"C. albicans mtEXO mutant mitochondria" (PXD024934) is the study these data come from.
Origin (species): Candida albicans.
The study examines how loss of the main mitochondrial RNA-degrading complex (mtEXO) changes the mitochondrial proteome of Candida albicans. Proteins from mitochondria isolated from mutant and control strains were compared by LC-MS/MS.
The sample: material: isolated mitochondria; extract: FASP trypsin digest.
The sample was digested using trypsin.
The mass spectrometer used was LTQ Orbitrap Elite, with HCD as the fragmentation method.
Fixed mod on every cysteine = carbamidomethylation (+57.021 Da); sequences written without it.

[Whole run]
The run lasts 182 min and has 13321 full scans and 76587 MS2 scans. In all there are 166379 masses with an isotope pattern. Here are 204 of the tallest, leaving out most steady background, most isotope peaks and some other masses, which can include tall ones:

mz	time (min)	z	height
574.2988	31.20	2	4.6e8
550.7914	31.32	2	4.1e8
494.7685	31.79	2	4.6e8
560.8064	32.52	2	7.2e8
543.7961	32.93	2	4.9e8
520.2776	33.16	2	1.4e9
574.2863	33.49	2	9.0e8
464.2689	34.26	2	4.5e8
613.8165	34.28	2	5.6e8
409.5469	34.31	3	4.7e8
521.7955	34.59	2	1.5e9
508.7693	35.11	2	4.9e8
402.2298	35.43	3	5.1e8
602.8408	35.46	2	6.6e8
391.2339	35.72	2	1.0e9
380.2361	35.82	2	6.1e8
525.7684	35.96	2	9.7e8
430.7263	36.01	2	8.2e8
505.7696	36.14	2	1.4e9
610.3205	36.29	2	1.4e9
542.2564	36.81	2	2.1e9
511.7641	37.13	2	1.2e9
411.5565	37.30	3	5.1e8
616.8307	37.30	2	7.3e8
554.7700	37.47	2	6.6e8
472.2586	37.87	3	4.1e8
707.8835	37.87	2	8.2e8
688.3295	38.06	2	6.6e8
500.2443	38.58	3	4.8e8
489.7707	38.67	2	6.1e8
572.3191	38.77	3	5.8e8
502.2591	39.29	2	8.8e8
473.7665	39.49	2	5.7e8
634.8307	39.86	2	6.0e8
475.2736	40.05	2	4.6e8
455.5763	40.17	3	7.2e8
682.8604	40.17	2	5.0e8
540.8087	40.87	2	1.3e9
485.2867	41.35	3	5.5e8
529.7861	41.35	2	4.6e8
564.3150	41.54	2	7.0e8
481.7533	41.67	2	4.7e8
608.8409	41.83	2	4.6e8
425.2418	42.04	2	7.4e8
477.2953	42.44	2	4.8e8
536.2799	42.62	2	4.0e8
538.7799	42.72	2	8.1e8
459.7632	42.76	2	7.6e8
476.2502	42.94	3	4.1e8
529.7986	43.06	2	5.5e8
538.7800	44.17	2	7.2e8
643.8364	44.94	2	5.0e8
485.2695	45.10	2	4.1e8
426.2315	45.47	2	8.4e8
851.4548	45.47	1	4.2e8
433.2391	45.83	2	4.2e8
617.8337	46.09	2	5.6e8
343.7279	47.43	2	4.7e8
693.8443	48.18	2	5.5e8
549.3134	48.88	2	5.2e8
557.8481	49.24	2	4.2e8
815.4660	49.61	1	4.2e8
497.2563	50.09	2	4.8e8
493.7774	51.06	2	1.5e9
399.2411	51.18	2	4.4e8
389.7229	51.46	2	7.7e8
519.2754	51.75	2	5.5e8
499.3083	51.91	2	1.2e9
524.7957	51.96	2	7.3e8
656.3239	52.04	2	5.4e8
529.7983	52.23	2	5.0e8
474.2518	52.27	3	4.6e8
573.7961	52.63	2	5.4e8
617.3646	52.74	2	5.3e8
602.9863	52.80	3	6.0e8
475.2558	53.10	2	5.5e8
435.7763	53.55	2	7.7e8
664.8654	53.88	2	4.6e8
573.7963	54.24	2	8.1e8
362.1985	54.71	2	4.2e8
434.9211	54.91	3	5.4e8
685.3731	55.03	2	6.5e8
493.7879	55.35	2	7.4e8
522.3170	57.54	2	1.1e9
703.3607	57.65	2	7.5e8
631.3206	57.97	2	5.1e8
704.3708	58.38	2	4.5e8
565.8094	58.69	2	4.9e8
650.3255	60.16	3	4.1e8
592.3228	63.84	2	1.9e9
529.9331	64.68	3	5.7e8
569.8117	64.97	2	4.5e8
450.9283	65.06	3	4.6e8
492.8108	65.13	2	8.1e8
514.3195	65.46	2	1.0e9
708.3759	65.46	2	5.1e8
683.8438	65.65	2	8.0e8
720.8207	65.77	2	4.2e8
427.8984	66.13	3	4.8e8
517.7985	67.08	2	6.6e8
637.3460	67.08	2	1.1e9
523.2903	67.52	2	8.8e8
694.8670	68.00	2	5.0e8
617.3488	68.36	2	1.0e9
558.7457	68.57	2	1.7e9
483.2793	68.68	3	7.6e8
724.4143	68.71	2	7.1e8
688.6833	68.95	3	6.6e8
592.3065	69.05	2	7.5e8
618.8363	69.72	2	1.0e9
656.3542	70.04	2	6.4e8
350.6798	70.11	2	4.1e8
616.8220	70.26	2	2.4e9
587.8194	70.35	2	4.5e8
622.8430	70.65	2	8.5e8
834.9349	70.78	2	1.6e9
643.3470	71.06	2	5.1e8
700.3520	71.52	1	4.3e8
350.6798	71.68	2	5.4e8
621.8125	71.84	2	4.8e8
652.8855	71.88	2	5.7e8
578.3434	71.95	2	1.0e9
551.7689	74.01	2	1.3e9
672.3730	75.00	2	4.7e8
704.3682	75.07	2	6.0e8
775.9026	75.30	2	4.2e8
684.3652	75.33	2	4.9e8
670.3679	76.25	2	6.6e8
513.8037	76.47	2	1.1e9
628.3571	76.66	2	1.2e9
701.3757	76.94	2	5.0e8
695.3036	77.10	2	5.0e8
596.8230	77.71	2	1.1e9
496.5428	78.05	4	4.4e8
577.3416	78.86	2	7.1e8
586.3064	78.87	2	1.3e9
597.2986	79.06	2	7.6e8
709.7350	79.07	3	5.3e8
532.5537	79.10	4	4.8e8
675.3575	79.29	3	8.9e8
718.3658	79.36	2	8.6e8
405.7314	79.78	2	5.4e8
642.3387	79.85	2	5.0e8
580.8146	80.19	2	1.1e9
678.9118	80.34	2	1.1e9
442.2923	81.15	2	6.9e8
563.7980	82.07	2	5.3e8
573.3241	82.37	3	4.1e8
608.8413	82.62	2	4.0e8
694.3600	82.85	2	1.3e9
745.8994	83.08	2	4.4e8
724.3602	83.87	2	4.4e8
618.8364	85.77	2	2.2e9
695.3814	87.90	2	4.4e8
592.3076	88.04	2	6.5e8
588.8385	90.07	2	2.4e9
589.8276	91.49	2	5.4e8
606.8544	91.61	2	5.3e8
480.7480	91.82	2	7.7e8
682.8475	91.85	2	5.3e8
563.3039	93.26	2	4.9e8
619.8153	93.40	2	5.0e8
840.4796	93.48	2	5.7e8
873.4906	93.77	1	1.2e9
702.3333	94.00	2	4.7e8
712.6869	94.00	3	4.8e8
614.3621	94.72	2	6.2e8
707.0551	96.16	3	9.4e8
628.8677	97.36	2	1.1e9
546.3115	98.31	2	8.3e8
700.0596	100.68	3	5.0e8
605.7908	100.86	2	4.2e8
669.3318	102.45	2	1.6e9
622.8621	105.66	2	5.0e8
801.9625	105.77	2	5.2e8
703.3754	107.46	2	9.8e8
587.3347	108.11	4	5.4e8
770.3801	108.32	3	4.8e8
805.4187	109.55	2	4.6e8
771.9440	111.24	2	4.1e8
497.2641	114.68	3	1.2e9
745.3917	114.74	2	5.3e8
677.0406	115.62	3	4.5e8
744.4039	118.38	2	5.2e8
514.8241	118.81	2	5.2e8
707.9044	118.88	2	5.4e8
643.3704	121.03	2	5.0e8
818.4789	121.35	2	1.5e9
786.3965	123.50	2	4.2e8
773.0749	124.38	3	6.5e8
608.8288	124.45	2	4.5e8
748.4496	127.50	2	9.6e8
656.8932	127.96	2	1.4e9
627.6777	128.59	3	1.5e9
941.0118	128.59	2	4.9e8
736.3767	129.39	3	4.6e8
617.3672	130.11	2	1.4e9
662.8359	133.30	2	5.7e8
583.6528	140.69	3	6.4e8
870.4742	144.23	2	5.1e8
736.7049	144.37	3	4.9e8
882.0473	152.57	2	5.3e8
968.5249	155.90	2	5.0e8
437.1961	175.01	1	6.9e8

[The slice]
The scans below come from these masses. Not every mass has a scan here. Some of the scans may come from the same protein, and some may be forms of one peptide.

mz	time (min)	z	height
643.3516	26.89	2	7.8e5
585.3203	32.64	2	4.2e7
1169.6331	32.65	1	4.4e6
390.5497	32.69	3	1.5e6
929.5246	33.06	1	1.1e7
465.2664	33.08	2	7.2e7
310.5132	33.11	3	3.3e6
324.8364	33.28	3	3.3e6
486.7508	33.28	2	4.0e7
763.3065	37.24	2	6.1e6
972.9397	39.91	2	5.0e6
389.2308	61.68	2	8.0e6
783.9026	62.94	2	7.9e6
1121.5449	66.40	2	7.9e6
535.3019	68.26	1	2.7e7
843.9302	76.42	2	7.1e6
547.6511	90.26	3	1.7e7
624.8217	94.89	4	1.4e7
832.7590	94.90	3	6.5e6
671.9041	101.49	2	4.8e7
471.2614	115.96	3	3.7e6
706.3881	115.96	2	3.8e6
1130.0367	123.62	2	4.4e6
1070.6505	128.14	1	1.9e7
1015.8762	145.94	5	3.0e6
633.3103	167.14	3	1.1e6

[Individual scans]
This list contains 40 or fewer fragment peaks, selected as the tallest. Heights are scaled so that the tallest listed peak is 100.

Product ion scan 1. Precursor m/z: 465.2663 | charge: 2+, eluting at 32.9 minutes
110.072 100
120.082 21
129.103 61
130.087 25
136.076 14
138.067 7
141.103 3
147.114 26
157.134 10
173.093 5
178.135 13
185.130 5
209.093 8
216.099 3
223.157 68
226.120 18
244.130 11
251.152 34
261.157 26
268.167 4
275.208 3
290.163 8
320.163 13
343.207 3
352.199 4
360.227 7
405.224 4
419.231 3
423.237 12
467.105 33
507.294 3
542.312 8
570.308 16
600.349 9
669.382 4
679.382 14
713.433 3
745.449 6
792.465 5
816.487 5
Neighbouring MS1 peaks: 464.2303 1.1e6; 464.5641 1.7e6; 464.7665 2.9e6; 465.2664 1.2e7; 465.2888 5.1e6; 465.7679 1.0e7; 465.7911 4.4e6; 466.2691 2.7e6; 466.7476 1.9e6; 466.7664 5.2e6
Interpretation: HITAFVNK (0.99)
Protein: Nucleoporin (CAALFM_C104200CA, A0A1D8PD79)
Fragment annotation:
| m/z | ion |
|---|---|
| 110.072 | H immonium |
| 120.082 | F immonium |
| 129.103 | y1-H2O |
| 130.087 | y1-NH3 |
| 147.114 | y1 |
| 173.093 | TA internal |
| 223.157 | a2 |
| 244.130 | y2-NH3 |
| 251.152 | b2 |
| 261.157 | y2 |
| 320.163 | TAF internal |
| 352.199 | b3 |
| 360.227 | y3 |
| 405.224 | b4-H2O |
| 419.231 | TAFV internal |
| 423.237 | b4 |
| 507.294 | y4 |
| 542.312 | a5 |
| 570.308 | b5 |
| 669.382 | b6 |
| 679.382 | y6 |
| 792.465 | y7 |

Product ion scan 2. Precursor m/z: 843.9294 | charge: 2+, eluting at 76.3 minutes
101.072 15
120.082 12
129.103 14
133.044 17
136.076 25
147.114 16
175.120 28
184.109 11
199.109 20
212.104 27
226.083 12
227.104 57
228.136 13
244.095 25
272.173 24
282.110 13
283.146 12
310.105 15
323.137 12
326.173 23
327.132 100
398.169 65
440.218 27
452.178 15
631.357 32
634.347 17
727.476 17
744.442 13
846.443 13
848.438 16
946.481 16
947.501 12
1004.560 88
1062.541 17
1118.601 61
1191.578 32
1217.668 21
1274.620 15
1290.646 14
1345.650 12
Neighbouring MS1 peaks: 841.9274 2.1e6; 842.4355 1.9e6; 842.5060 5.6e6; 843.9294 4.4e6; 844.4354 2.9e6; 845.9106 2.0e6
Interpretation: ENPEVNPYIGASQLR (0.99)
Protein: Inner nuclear membrane protein SRC1 (CAALFM_C602930WA, A0A1D8PQ22)
Fragment annotation:
| m/z | ion |
|---|---|
| 101.072 | Q immonium |
| 136.076 | Y immonium |
| 175.120 | y1 |
| 226.083 | b2-H2O |
| 244.095 | b2 |
| 323.137 | b3-H2O |
| 326.173 | PEV internal |
| 440.218 | NPEV internal |
| 452.178 | b4-H2O |
| 631.357 | y6 |
| 744.442 | y7 |
| 1004.560 | y9 |
| 1118.601 | y10 |
| 1217.668 | y11 |

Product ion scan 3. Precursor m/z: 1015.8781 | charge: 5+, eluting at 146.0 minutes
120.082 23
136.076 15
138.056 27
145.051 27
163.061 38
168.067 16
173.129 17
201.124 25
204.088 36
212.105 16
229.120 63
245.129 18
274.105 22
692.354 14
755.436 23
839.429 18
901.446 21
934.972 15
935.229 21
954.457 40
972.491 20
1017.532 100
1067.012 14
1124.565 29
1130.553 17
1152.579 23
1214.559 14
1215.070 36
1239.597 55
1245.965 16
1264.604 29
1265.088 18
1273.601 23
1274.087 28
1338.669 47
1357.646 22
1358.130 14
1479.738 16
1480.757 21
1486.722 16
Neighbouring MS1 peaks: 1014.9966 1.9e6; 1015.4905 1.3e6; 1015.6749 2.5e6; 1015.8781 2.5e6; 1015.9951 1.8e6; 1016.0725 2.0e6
Interpretation: none found

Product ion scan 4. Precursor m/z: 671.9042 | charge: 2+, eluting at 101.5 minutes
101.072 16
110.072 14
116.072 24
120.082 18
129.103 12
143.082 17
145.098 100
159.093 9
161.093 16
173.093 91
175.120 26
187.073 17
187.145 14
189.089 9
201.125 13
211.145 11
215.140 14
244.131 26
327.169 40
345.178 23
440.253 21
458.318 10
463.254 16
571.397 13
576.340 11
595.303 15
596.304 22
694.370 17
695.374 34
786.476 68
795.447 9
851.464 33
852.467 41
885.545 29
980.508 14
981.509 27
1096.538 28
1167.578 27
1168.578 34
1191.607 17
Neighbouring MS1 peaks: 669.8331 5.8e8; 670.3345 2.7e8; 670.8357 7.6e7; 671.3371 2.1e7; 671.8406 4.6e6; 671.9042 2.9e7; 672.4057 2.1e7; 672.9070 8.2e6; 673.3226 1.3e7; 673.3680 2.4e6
Interpretation: TKDILKDLTPAK (0.40)
Protein: Inner nuclear membrane protein SRC1 (CAALFM_C602930WA, A0A1D8PQ22), if the peptide is right
Fragment annotation:
| m/z | ion |
|---|---|
| 129.103 | y1-H2O |
| 201.125 | y2-NH3 |
| 327.169 | b3-H2O |
| 345.178 | b3 |
| 440.253 | b4-H2O |
| 885.545 | y8 |

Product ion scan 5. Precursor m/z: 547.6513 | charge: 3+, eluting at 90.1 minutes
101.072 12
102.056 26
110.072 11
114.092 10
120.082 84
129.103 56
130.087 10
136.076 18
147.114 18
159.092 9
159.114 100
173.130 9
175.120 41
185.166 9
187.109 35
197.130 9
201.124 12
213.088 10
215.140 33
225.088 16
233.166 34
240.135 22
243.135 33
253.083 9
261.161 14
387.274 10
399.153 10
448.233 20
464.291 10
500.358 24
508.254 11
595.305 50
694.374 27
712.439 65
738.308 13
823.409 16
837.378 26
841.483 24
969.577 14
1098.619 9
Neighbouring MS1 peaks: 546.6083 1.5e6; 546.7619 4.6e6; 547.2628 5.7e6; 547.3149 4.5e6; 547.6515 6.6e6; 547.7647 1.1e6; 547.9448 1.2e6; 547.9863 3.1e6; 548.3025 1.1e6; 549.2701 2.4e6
Interpretation: SVIELEKEPDIIVR via the M+1 peak (0.99)
Protein: Inner nuclear membrane protein SRC1 (CAALFM_C602930WA, A0A1D8PQ22)
Fragment annotation:
| m/z | ion |
|---|---|
| 102.056 | E immonium |
| 159.114 | a2 |
| 175.120 | y1 |
| 187.109 | b2 |
| 387.274 | y3 |
| 500.358 | y4 |
| 712.439 | y6 |
| 841.483 | y7 |
| 969.577 | y8 |
| 1098.619 | y9 |

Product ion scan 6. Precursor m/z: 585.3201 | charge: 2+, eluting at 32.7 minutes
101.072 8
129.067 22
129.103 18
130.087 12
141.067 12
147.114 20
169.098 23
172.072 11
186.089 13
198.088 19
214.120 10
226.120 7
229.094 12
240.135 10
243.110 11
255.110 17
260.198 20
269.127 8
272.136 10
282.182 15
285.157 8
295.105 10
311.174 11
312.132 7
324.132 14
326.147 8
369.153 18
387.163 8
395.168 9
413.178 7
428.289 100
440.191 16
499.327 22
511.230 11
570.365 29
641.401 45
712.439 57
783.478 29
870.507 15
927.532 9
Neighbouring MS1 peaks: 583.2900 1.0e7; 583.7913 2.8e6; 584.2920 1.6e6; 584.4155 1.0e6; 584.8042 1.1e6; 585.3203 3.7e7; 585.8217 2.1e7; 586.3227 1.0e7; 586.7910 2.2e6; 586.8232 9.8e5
Interpretation: AGGGGSAAAAAPAIK (0.99)
Protein: a variant or close relative of Nucleoporin (CAALFM_C104200CA, A0A1D8PD79)
Fragment annotation:
| m/z | ion |
|---|---|
| 101.072 | a2 |
| 129.067 | b2 |
| 129.103 | y1-H2O |
| 130.087 | y1-NH3 |
| 147.114 | y1 |
| 169.098 | AP internal |
| 172.072 | GGG internal |
| 186.089 | b3 |
| 214.120 | AAA internal |
| 229.094 | GGGG internal |
| 240.135 | AAP internal |
| 243.110 | b4 |
| 260.198 | y2 |
| 282.182 | PAI internal |
| 285.157 | AAAA internal |
| 311.174 | AAAP internal |
| 369.153 | b6-H2O |
| 387.163 | b6 |
| 428.289 | y4 |
| 440.191 | b7-H2O |
| 499.327 | y5 |
| 511.230 | b8-H2O |
| 570.365 | y6 |
| 641.401 | y7 |
| 712.439 | y8 |
| 783.478 | y9 |
| 870.507 | y10 |
| 927.532 | y11 |

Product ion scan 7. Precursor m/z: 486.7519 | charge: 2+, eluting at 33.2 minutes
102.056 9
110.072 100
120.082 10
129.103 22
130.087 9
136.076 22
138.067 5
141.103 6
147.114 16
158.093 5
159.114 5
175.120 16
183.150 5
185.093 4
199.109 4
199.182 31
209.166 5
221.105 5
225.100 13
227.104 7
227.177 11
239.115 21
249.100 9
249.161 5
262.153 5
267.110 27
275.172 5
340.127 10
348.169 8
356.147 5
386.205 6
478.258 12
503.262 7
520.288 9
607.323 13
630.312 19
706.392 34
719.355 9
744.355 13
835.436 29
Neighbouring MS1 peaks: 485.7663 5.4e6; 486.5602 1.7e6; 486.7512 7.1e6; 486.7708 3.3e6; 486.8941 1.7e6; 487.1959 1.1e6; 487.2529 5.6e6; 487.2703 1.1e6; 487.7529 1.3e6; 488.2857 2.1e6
Interpretation: HEVSPFTR (0.99)
Protein: Nucleoporin (CAALFM_C104200CA, A0A1D8PD79)
Fragment annotation:
| m/z | ion |
|---|---|
| 102.056 | E immonium |
| 110.072 | H immonium |
| 120.082 | F immonium |
| 158.093 | y1-NH3 |
| 175.120 | y1 |
| 185.093 | SP internal |
| 239.115 | a2 |
| 249.100 | b2-H2O |
| 267.110 | b2 |
| 348.169 | b3-H2O |
| 503.262 | y4-NH3 |
| 520.288 | y4 |
| 607.323 | y5 |
| 706.392 | y6 |
| 835.436 | y7 |

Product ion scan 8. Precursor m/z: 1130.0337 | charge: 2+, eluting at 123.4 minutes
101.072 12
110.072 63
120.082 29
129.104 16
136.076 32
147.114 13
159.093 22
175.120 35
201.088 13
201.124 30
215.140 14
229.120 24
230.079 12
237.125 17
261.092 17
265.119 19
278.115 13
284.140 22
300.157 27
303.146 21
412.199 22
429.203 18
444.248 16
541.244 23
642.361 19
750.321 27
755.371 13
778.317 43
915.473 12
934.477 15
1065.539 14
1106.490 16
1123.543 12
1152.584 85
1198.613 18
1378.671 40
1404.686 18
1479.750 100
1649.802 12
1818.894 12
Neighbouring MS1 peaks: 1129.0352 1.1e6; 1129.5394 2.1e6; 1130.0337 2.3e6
Interpretation: no reliable match

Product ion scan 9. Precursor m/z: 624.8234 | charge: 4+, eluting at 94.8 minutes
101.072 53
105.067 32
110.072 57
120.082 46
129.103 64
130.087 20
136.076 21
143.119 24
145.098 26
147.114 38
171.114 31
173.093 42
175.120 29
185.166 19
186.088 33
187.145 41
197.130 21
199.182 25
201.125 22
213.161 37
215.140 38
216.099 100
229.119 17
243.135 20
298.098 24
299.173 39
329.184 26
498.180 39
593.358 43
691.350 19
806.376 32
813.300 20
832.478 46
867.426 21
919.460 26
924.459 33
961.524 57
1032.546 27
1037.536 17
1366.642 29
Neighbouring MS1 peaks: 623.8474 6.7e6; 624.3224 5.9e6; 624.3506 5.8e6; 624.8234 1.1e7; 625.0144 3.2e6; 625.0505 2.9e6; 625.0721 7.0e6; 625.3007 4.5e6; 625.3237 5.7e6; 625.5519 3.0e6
Interpretation: LGQLLDTNFKPECINCPLHAR (0.90)
Protein: Inner nuclear membrane protein SRC1 (CAALFM_C602930WA, A0A1D8PQ22)
Fragment annotation:
| m/z | ion |
|---|---|
| 101.072 | Q immonium |
| 110.072 | H immonium |
| 120.082 | F immonium |
| 143.119 | a2 |
| 171.114 | b2 |
| 175.120 | y1 |
| 299.173 | b3 |
| 593.358 | y5 |
| 867.426 | y7 |
| 1366.642 | y11 |

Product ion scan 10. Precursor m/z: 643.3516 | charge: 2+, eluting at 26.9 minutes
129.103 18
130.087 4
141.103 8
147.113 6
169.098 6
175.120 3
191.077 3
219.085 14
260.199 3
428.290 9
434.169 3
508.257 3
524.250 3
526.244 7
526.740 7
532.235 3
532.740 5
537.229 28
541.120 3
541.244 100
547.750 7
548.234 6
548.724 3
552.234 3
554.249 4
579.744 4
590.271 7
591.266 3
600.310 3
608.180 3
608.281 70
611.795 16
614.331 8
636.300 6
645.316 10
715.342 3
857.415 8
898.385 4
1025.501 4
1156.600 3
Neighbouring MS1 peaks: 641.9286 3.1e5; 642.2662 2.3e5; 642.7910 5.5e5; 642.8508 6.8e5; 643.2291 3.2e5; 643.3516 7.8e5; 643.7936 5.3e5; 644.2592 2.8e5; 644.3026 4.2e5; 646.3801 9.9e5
Interpretation: KAGGGDSAAAAPAIK via the M+1 peak (0.85)
Protein: Nucleoporin (CAALFM_C104200CA, A0A1D8PD79)
Fragment annotation:
| m/z | ion |
|---|---|
| 129.103 | y1-H2O |
| 130.087 | y1-NH3 |
| 147.113 | y1 |
| 260.199 | y2 |
| 428.290 | y4 |
| 715.342 | b9 |
| 857.415 | b11 |
| 1025.501 | b13 |
| 1156.600 | y14 |

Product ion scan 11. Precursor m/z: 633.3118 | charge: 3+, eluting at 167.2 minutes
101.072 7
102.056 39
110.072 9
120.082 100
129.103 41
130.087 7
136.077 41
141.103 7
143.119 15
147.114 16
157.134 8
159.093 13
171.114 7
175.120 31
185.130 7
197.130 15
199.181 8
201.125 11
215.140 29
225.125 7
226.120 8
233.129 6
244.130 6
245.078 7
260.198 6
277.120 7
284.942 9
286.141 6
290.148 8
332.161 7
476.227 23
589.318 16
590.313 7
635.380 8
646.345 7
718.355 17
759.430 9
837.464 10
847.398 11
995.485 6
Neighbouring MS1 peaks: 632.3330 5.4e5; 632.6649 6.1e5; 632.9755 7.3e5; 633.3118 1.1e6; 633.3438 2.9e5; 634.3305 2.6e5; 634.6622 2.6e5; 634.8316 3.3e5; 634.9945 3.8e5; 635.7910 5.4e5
Interpretation: APYITIDEFEELWDR via the M+1 peak (0.99)
Protein: Inner nuclear membrane protein SRC1 (CAALFM_C602930WA, A0A1D8PQ22)
Fragment annotation:
| m/z | ion |
|---|---|
| 102.056 | E immonium |
| 120.082 | F immonium |
| 136.077 | Y immonium |
| 141.103 | a2 |
| 159.093 | W immonium |
| 175.120 | y1 |
| 197.130 | IT-H2O internal |
| 215.140 | IT internal |
| 245.078 | DE internal |
| 277.120 | EF internal |
| 290.148 | y2 |
| 332.161 | b3 |
| 476.227 | y3 |
| 589.318 | y4 |
| 718.355 | y5 |
| 847.398 | y6 |

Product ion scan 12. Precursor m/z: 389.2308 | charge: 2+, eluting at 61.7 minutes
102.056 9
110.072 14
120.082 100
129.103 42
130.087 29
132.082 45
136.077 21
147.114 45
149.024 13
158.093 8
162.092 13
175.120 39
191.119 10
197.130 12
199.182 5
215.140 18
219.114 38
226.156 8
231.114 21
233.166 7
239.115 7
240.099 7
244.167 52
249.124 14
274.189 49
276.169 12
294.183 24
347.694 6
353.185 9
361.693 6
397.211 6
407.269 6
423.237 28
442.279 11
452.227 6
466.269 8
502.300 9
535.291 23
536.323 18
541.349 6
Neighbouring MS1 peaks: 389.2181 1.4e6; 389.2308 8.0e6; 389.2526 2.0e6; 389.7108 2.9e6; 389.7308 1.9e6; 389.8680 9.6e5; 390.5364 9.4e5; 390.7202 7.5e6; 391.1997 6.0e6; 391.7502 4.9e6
Interpretation: AGIELFK (0.60)
Protein: Fungal specific transcription factor domain family protein (FOB64_006828, A0A8H6F1C6), if the peptide is right
Fragment annotation:
| m/z | ion |
|---|---|
| 102.056 | E immonium |
| 120.082 | F immonium |
| 129.103 | y1-H2O |
| 130.087 | y1-NH3 |
| 147.114 | y1 |
| 276.169 | y2-H2O |
| 294.183 | y2 |
| 353.185 | b4-H2O |
| 407.269 | y3 |
| 466.269 | b5-H2O |

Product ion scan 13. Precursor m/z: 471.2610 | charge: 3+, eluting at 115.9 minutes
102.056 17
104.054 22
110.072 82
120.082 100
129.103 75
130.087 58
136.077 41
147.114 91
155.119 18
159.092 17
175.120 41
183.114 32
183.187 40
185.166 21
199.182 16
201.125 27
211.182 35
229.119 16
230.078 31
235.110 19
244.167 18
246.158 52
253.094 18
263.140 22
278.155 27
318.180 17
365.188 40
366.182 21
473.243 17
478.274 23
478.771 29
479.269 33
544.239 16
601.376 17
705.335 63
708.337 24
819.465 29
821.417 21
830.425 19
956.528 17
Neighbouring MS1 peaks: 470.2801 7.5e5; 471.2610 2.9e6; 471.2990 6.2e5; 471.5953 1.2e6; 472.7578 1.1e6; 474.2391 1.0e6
Interpretation: LNDLHDLLLSMK (0.98)
Protein: Inner nuclear membrane protein SRC1 (CAALFM_C602930WA, A0A1D8PQ22)
Fragment annotation:
| m/z | ion |
|---|---|
| 104.054 | M immonium |
| 110.072 | H immonium |
| 129.103 | y1-H2O |
| 130.087 | y1-NH3 |
| 147.114 | y1 |
| 278.155 | y2 |
| 365.188 | y3 |
| 366.182 | DLH internal |
| 478.274 | y4 |
| 478.771 | y8(2+) |
| 479.269 | y8(2+) isotope |
| 708.337 | b6 |
| 819.465 | y7 |
| 821.417 | b7 |
| 956.528 | y8 |

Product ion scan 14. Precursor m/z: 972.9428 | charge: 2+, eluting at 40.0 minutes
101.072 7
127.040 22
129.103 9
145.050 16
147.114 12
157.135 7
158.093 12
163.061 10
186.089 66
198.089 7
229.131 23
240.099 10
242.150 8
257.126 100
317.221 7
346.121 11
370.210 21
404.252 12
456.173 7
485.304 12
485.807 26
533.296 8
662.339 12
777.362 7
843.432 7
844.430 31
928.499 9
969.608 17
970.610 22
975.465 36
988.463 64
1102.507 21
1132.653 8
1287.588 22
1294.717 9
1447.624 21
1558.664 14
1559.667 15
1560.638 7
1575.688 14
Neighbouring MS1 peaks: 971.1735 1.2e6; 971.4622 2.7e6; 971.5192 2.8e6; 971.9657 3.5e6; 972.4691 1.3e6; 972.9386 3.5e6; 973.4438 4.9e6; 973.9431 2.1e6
Interpretation: NAAIQCGQNPNDEESGIK (0.99)
Protein: Inner nuclear membrane protein SRC1 (CAALFM_C602930WA, A0A1D8PQ22)
Fragment annotation:
| m/z | ion |
|---|---|
| 101.072 | Q immonium |
| 129.103 | y1-H2O |
| 147.114 | y1 |
| 158.093 | a2 |
| 186.089 | b2 |
| 229.131 | a3 |
| 240.099 | b3-NH3 |
| 242.150 | IQ internal |
| 257.126 | b3 |
| 317.221 | y3 |
| 346.121 | QCG internal |
| 370.210 | b4 |
| 404.252 | y4 |
| 456.173 | PNDE internal |
| 533.296 | y5 |
| 662.339 | y6 |
| 777.362 | y7 |
| 988.463 | y9 |
| 1102.507 | y10 |
| 1287.588 | y12 |
| 1447.624 | y13 |
| 1558.664 | y14-NH3 |
| 1559.667 | y14-NH3 isotope |
| 1575.688 | y14 |

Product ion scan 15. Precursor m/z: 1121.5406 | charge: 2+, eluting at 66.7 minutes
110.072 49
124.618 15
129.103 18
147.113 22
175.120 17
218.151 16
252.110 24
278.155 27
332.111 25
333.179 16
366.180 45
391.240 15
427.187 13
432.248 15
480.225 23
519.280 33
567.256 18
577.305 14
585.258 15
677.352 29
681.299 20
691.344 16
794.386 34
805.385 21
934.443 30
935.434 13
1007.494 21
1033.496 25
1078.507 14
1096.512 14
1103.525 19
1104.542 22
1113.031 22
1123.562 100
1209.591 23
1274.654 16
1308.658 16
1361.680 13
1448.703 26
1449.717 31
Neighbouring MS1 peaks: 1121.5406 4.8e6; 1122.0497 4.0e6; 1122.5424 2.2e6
Interpretation: VEHNSNISSQIVENNGEIMK (0.90)
Protein: Inner nuclear membrane protein SRC1 (CAALFM_C602930WA, A0A1D8PQ22)
Fragment annotation:
| m/z | ion |
|---|---|
| 110.072 | H immonium |
| 129.103 | y1-H2O |
| 147.113 | y1 |
| 252.110 | HN internal |
| 278.155 | y2 |
| 366.180 | b3 |
| 391.240 | y3 |
| 480.225 | b4 |
| 567.256 | b5 |
| 577.305 | y5 |
| 681.299 | b6 |
| 691.344 | y6 |
| 794.386 | b7 |
| 805.385 | y7 |
| 934.443 | y8 |
| 1007.494 | y18(2+) |
| 1033.496 | y9 |
| 1078.507 | b10-H2O |
| 1096.512 | b10 |
| 1113.031 | prec-NH3(2+) |
| 1209.591 | b11 |
| 1274.654 | y11 |
| 1308.658 | b12 |
| 1361.680 | y12 |
| 1448.703 | y13 |
| 1449.717 | y13 isotope |

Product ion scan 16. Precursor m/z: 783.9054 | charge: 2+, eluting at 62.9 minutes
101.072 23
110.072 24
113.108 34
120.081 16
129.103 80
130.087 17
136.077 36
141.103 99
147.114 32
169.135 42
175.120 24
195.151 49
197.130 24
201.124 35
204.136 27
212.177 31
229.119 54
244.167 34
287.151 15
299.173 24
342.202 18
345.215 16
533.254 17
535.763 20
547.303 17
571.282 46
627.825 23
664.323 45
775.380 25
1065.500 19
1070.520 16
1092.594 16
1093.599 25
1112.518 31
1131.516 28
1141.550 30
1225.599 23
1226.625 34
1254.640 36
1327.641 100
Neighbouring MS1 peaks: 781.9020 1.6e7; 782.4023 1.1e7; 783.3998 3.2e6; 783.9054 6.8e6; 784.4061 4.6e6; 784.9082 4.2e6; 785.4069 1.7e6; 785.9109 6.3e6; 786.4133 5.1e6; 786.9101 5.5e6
Interpretation: DLILSNEDNLHQR (0.90)
Protein: Inner nuclear membrane protein SRC1 (CAALFM_C602930WA, A0A1D8PQ22)
Fragment annotation:
| m/z | ion |
|---|---|
| 101.072 | Q immonium |
| 110.072 | H immonium |
| 175.120 | y1 |
| 201.124 | a2 |
| 229.119 | b2 |
| 342.202 | b3 |
| 1112.518 | y9 |
| 1225.599 | y10 |

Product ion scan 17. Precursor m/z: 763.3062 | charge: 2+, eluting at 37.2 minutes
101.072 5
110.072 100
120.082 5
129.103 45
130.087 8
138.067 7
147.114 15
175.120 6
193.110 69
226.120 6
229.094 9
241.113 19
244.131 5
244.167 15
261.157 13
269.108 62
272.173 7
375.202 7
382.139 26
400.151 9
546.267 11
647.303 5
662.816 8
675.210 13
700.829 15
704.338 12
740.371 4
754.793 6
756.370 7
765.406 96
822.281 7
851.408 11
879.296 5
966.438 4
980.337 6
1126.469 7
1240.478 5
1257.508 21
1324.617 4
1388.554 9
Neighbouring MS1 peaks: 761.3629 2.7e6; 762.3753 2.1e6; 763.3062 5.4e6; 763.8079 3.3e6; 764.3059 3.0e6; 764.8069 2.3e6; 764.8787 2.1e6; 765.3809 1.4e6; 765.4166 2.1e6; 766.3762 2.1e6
Interpretation: HMMCDFGTGNNNK (0.99)
Protein: Spliceosomal protein DIB1 (CAALFM_C500920WA, Q5A1M0)
Fragment annotation:
| m/z | ion |
|---|---|
| 110.072 | H immonium |
| 120.082 | F immonium |
| 129.103 | y1-H2O |
| 130.087 | y1-NH3 |
| 147.114 | y1 |
| 229.094 | NN internal |
| 241.113 | a2 |
| 244.131 | y2-NH3 |
| 261.157 | y2 |
| 269.108 | b2 |
| 375.202 | y3 |
| 382.139 | b3-H2O |
| 400.151 | b3 |
| 546.267 | y5 |
| 675.210 | b5 |
| 704.338 | y7 |
| 754.793 | prec-NH3(2+) |
| 822.281 | b6 |
| 851.408 | y8 |
| 879.296 | b7 |
| 966.438 | y9 |
| 1126.469 | y10 |
| 1240.478 | y11-NH3 |
| 1257.508 | y11 |
| 1388.554 | y12 |

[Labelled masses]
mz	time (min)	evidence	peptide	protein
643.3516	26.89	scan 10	KAGGGDSAAAAPAIK via the M+1 peak	Nucleoporin (A0A1D8PD79)
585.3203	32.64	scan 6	AGGGGSAAAAAPAIK	a variant or close relative of Nucleoporin (A0A1D8PD79)
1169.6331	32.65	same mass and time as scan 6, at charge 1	AGGGGSAAAAAPAIK	a variant or close relative of Nucleoporin (A0A1D8PD79)
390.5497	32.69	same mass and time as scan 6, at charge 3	AGGGGSAAAAAPAIK	a variant or close relative of Nucleoporin (A0A1D8PD79)
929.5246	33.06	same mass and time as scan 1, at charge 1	HITAFVNK	Nucleoporin (A0A1D8PD79)
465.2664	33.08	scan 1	HITAFVNK	Nucleoporin (A0A1D8PD79)
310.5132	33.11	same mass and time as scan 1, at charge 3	HITAFVNK	Nucleoporin (A0A1D8PD79)
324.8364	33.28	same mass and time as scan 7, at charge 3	HEVSPFTR	Nucleoporin (A0A1D8PD79)
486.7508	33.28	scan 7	HEVSPFTR	Nucleoporin (A0A1D8PD79)
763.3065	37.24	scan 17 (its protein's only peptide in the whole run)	HMMCDFGTGNNNK	Spliceosomal protein DIB1 (Q5A1M0) (rests on one peptide)
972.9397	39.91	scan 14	NAAIQCGQNPNDEESGIK	Inner nuclear membrane protein SRC1 (A0A1D8PQ22)
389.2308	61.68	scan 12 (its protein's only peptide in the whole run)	AGIELFK (uncertain)	Fungal specific transcription factor domain family protein (A0A8H6F1C6), if the peptide is right (rests on one peptide)
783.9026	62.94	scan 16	DLILSNEDNLHQR	Inner nuclear membrane protein SRC1 (A0A1D8PQ22)
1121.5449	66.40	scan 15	VEHNSNISSQIVENNGEIMK	Inner nuclear membrane protein SRC1 (A0A1D8PQ22)
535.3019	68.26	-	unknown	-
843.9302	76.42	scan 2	ENPEVNPYIGASQLR	Inner nuclear membrane protein SRC1 (A0A1D8PQ22)
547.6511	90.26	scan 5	SVIELEKEPDIIVR via the M+1 peak	Inner nuclear membrane protein SRC1 (A0A1D8PQ22)
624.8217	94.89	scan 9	LGQLLDTNFKPECINCPLHAR	Inner nuclear membrane protein SRC1 (A0A1D8PQ22)
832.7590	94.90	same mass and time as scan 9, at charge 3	LGQLLDTNFKPECINCPLHAR	Inner nuclear membrane protein SRC1 (A0A1D8PQ22)
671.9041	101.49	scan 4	TKDILKDLTPAK (only a guess)	Inner nuclear membrane protein SRC1 (A0A1D8PQ22), if the peptide is right
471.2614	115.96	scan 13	LNDLHDLLLSMK	Inner nuclear membrane protein SRC1 (A0A1D8PQ22)
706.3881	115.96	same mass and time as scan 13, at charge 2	LNDLHDLLLSMK	Inner nuclear membrane protein SRC1 (A0A1D8PQ22)
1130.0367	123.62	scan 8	unknown	-
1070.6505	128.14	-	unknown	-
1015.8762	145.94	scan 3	unknown	-
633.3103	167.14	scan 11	APYITIDEFEELWDR via the M+1 peak	Inner nuclear membrane protein SRC1 (A0A1D8PQ22)

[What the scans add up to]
- Scans 1, 6, 7 and 10: 4 peptides of Nucleoporin (CAALFM_C104200CA, A0A1D8PD79) or of its close relatives.
- Scans 2, 5, 9, 11, 13, 14, 15 and 16: 8 peptides of Inner nuclear membrane protein SRC1 (CAALFM_C602930WA, A0A1D8PQ22). These scans cover residues 629-649, 704-762, 868-895 and 906-925 of its 932 residues. Scan 4 may belong here too.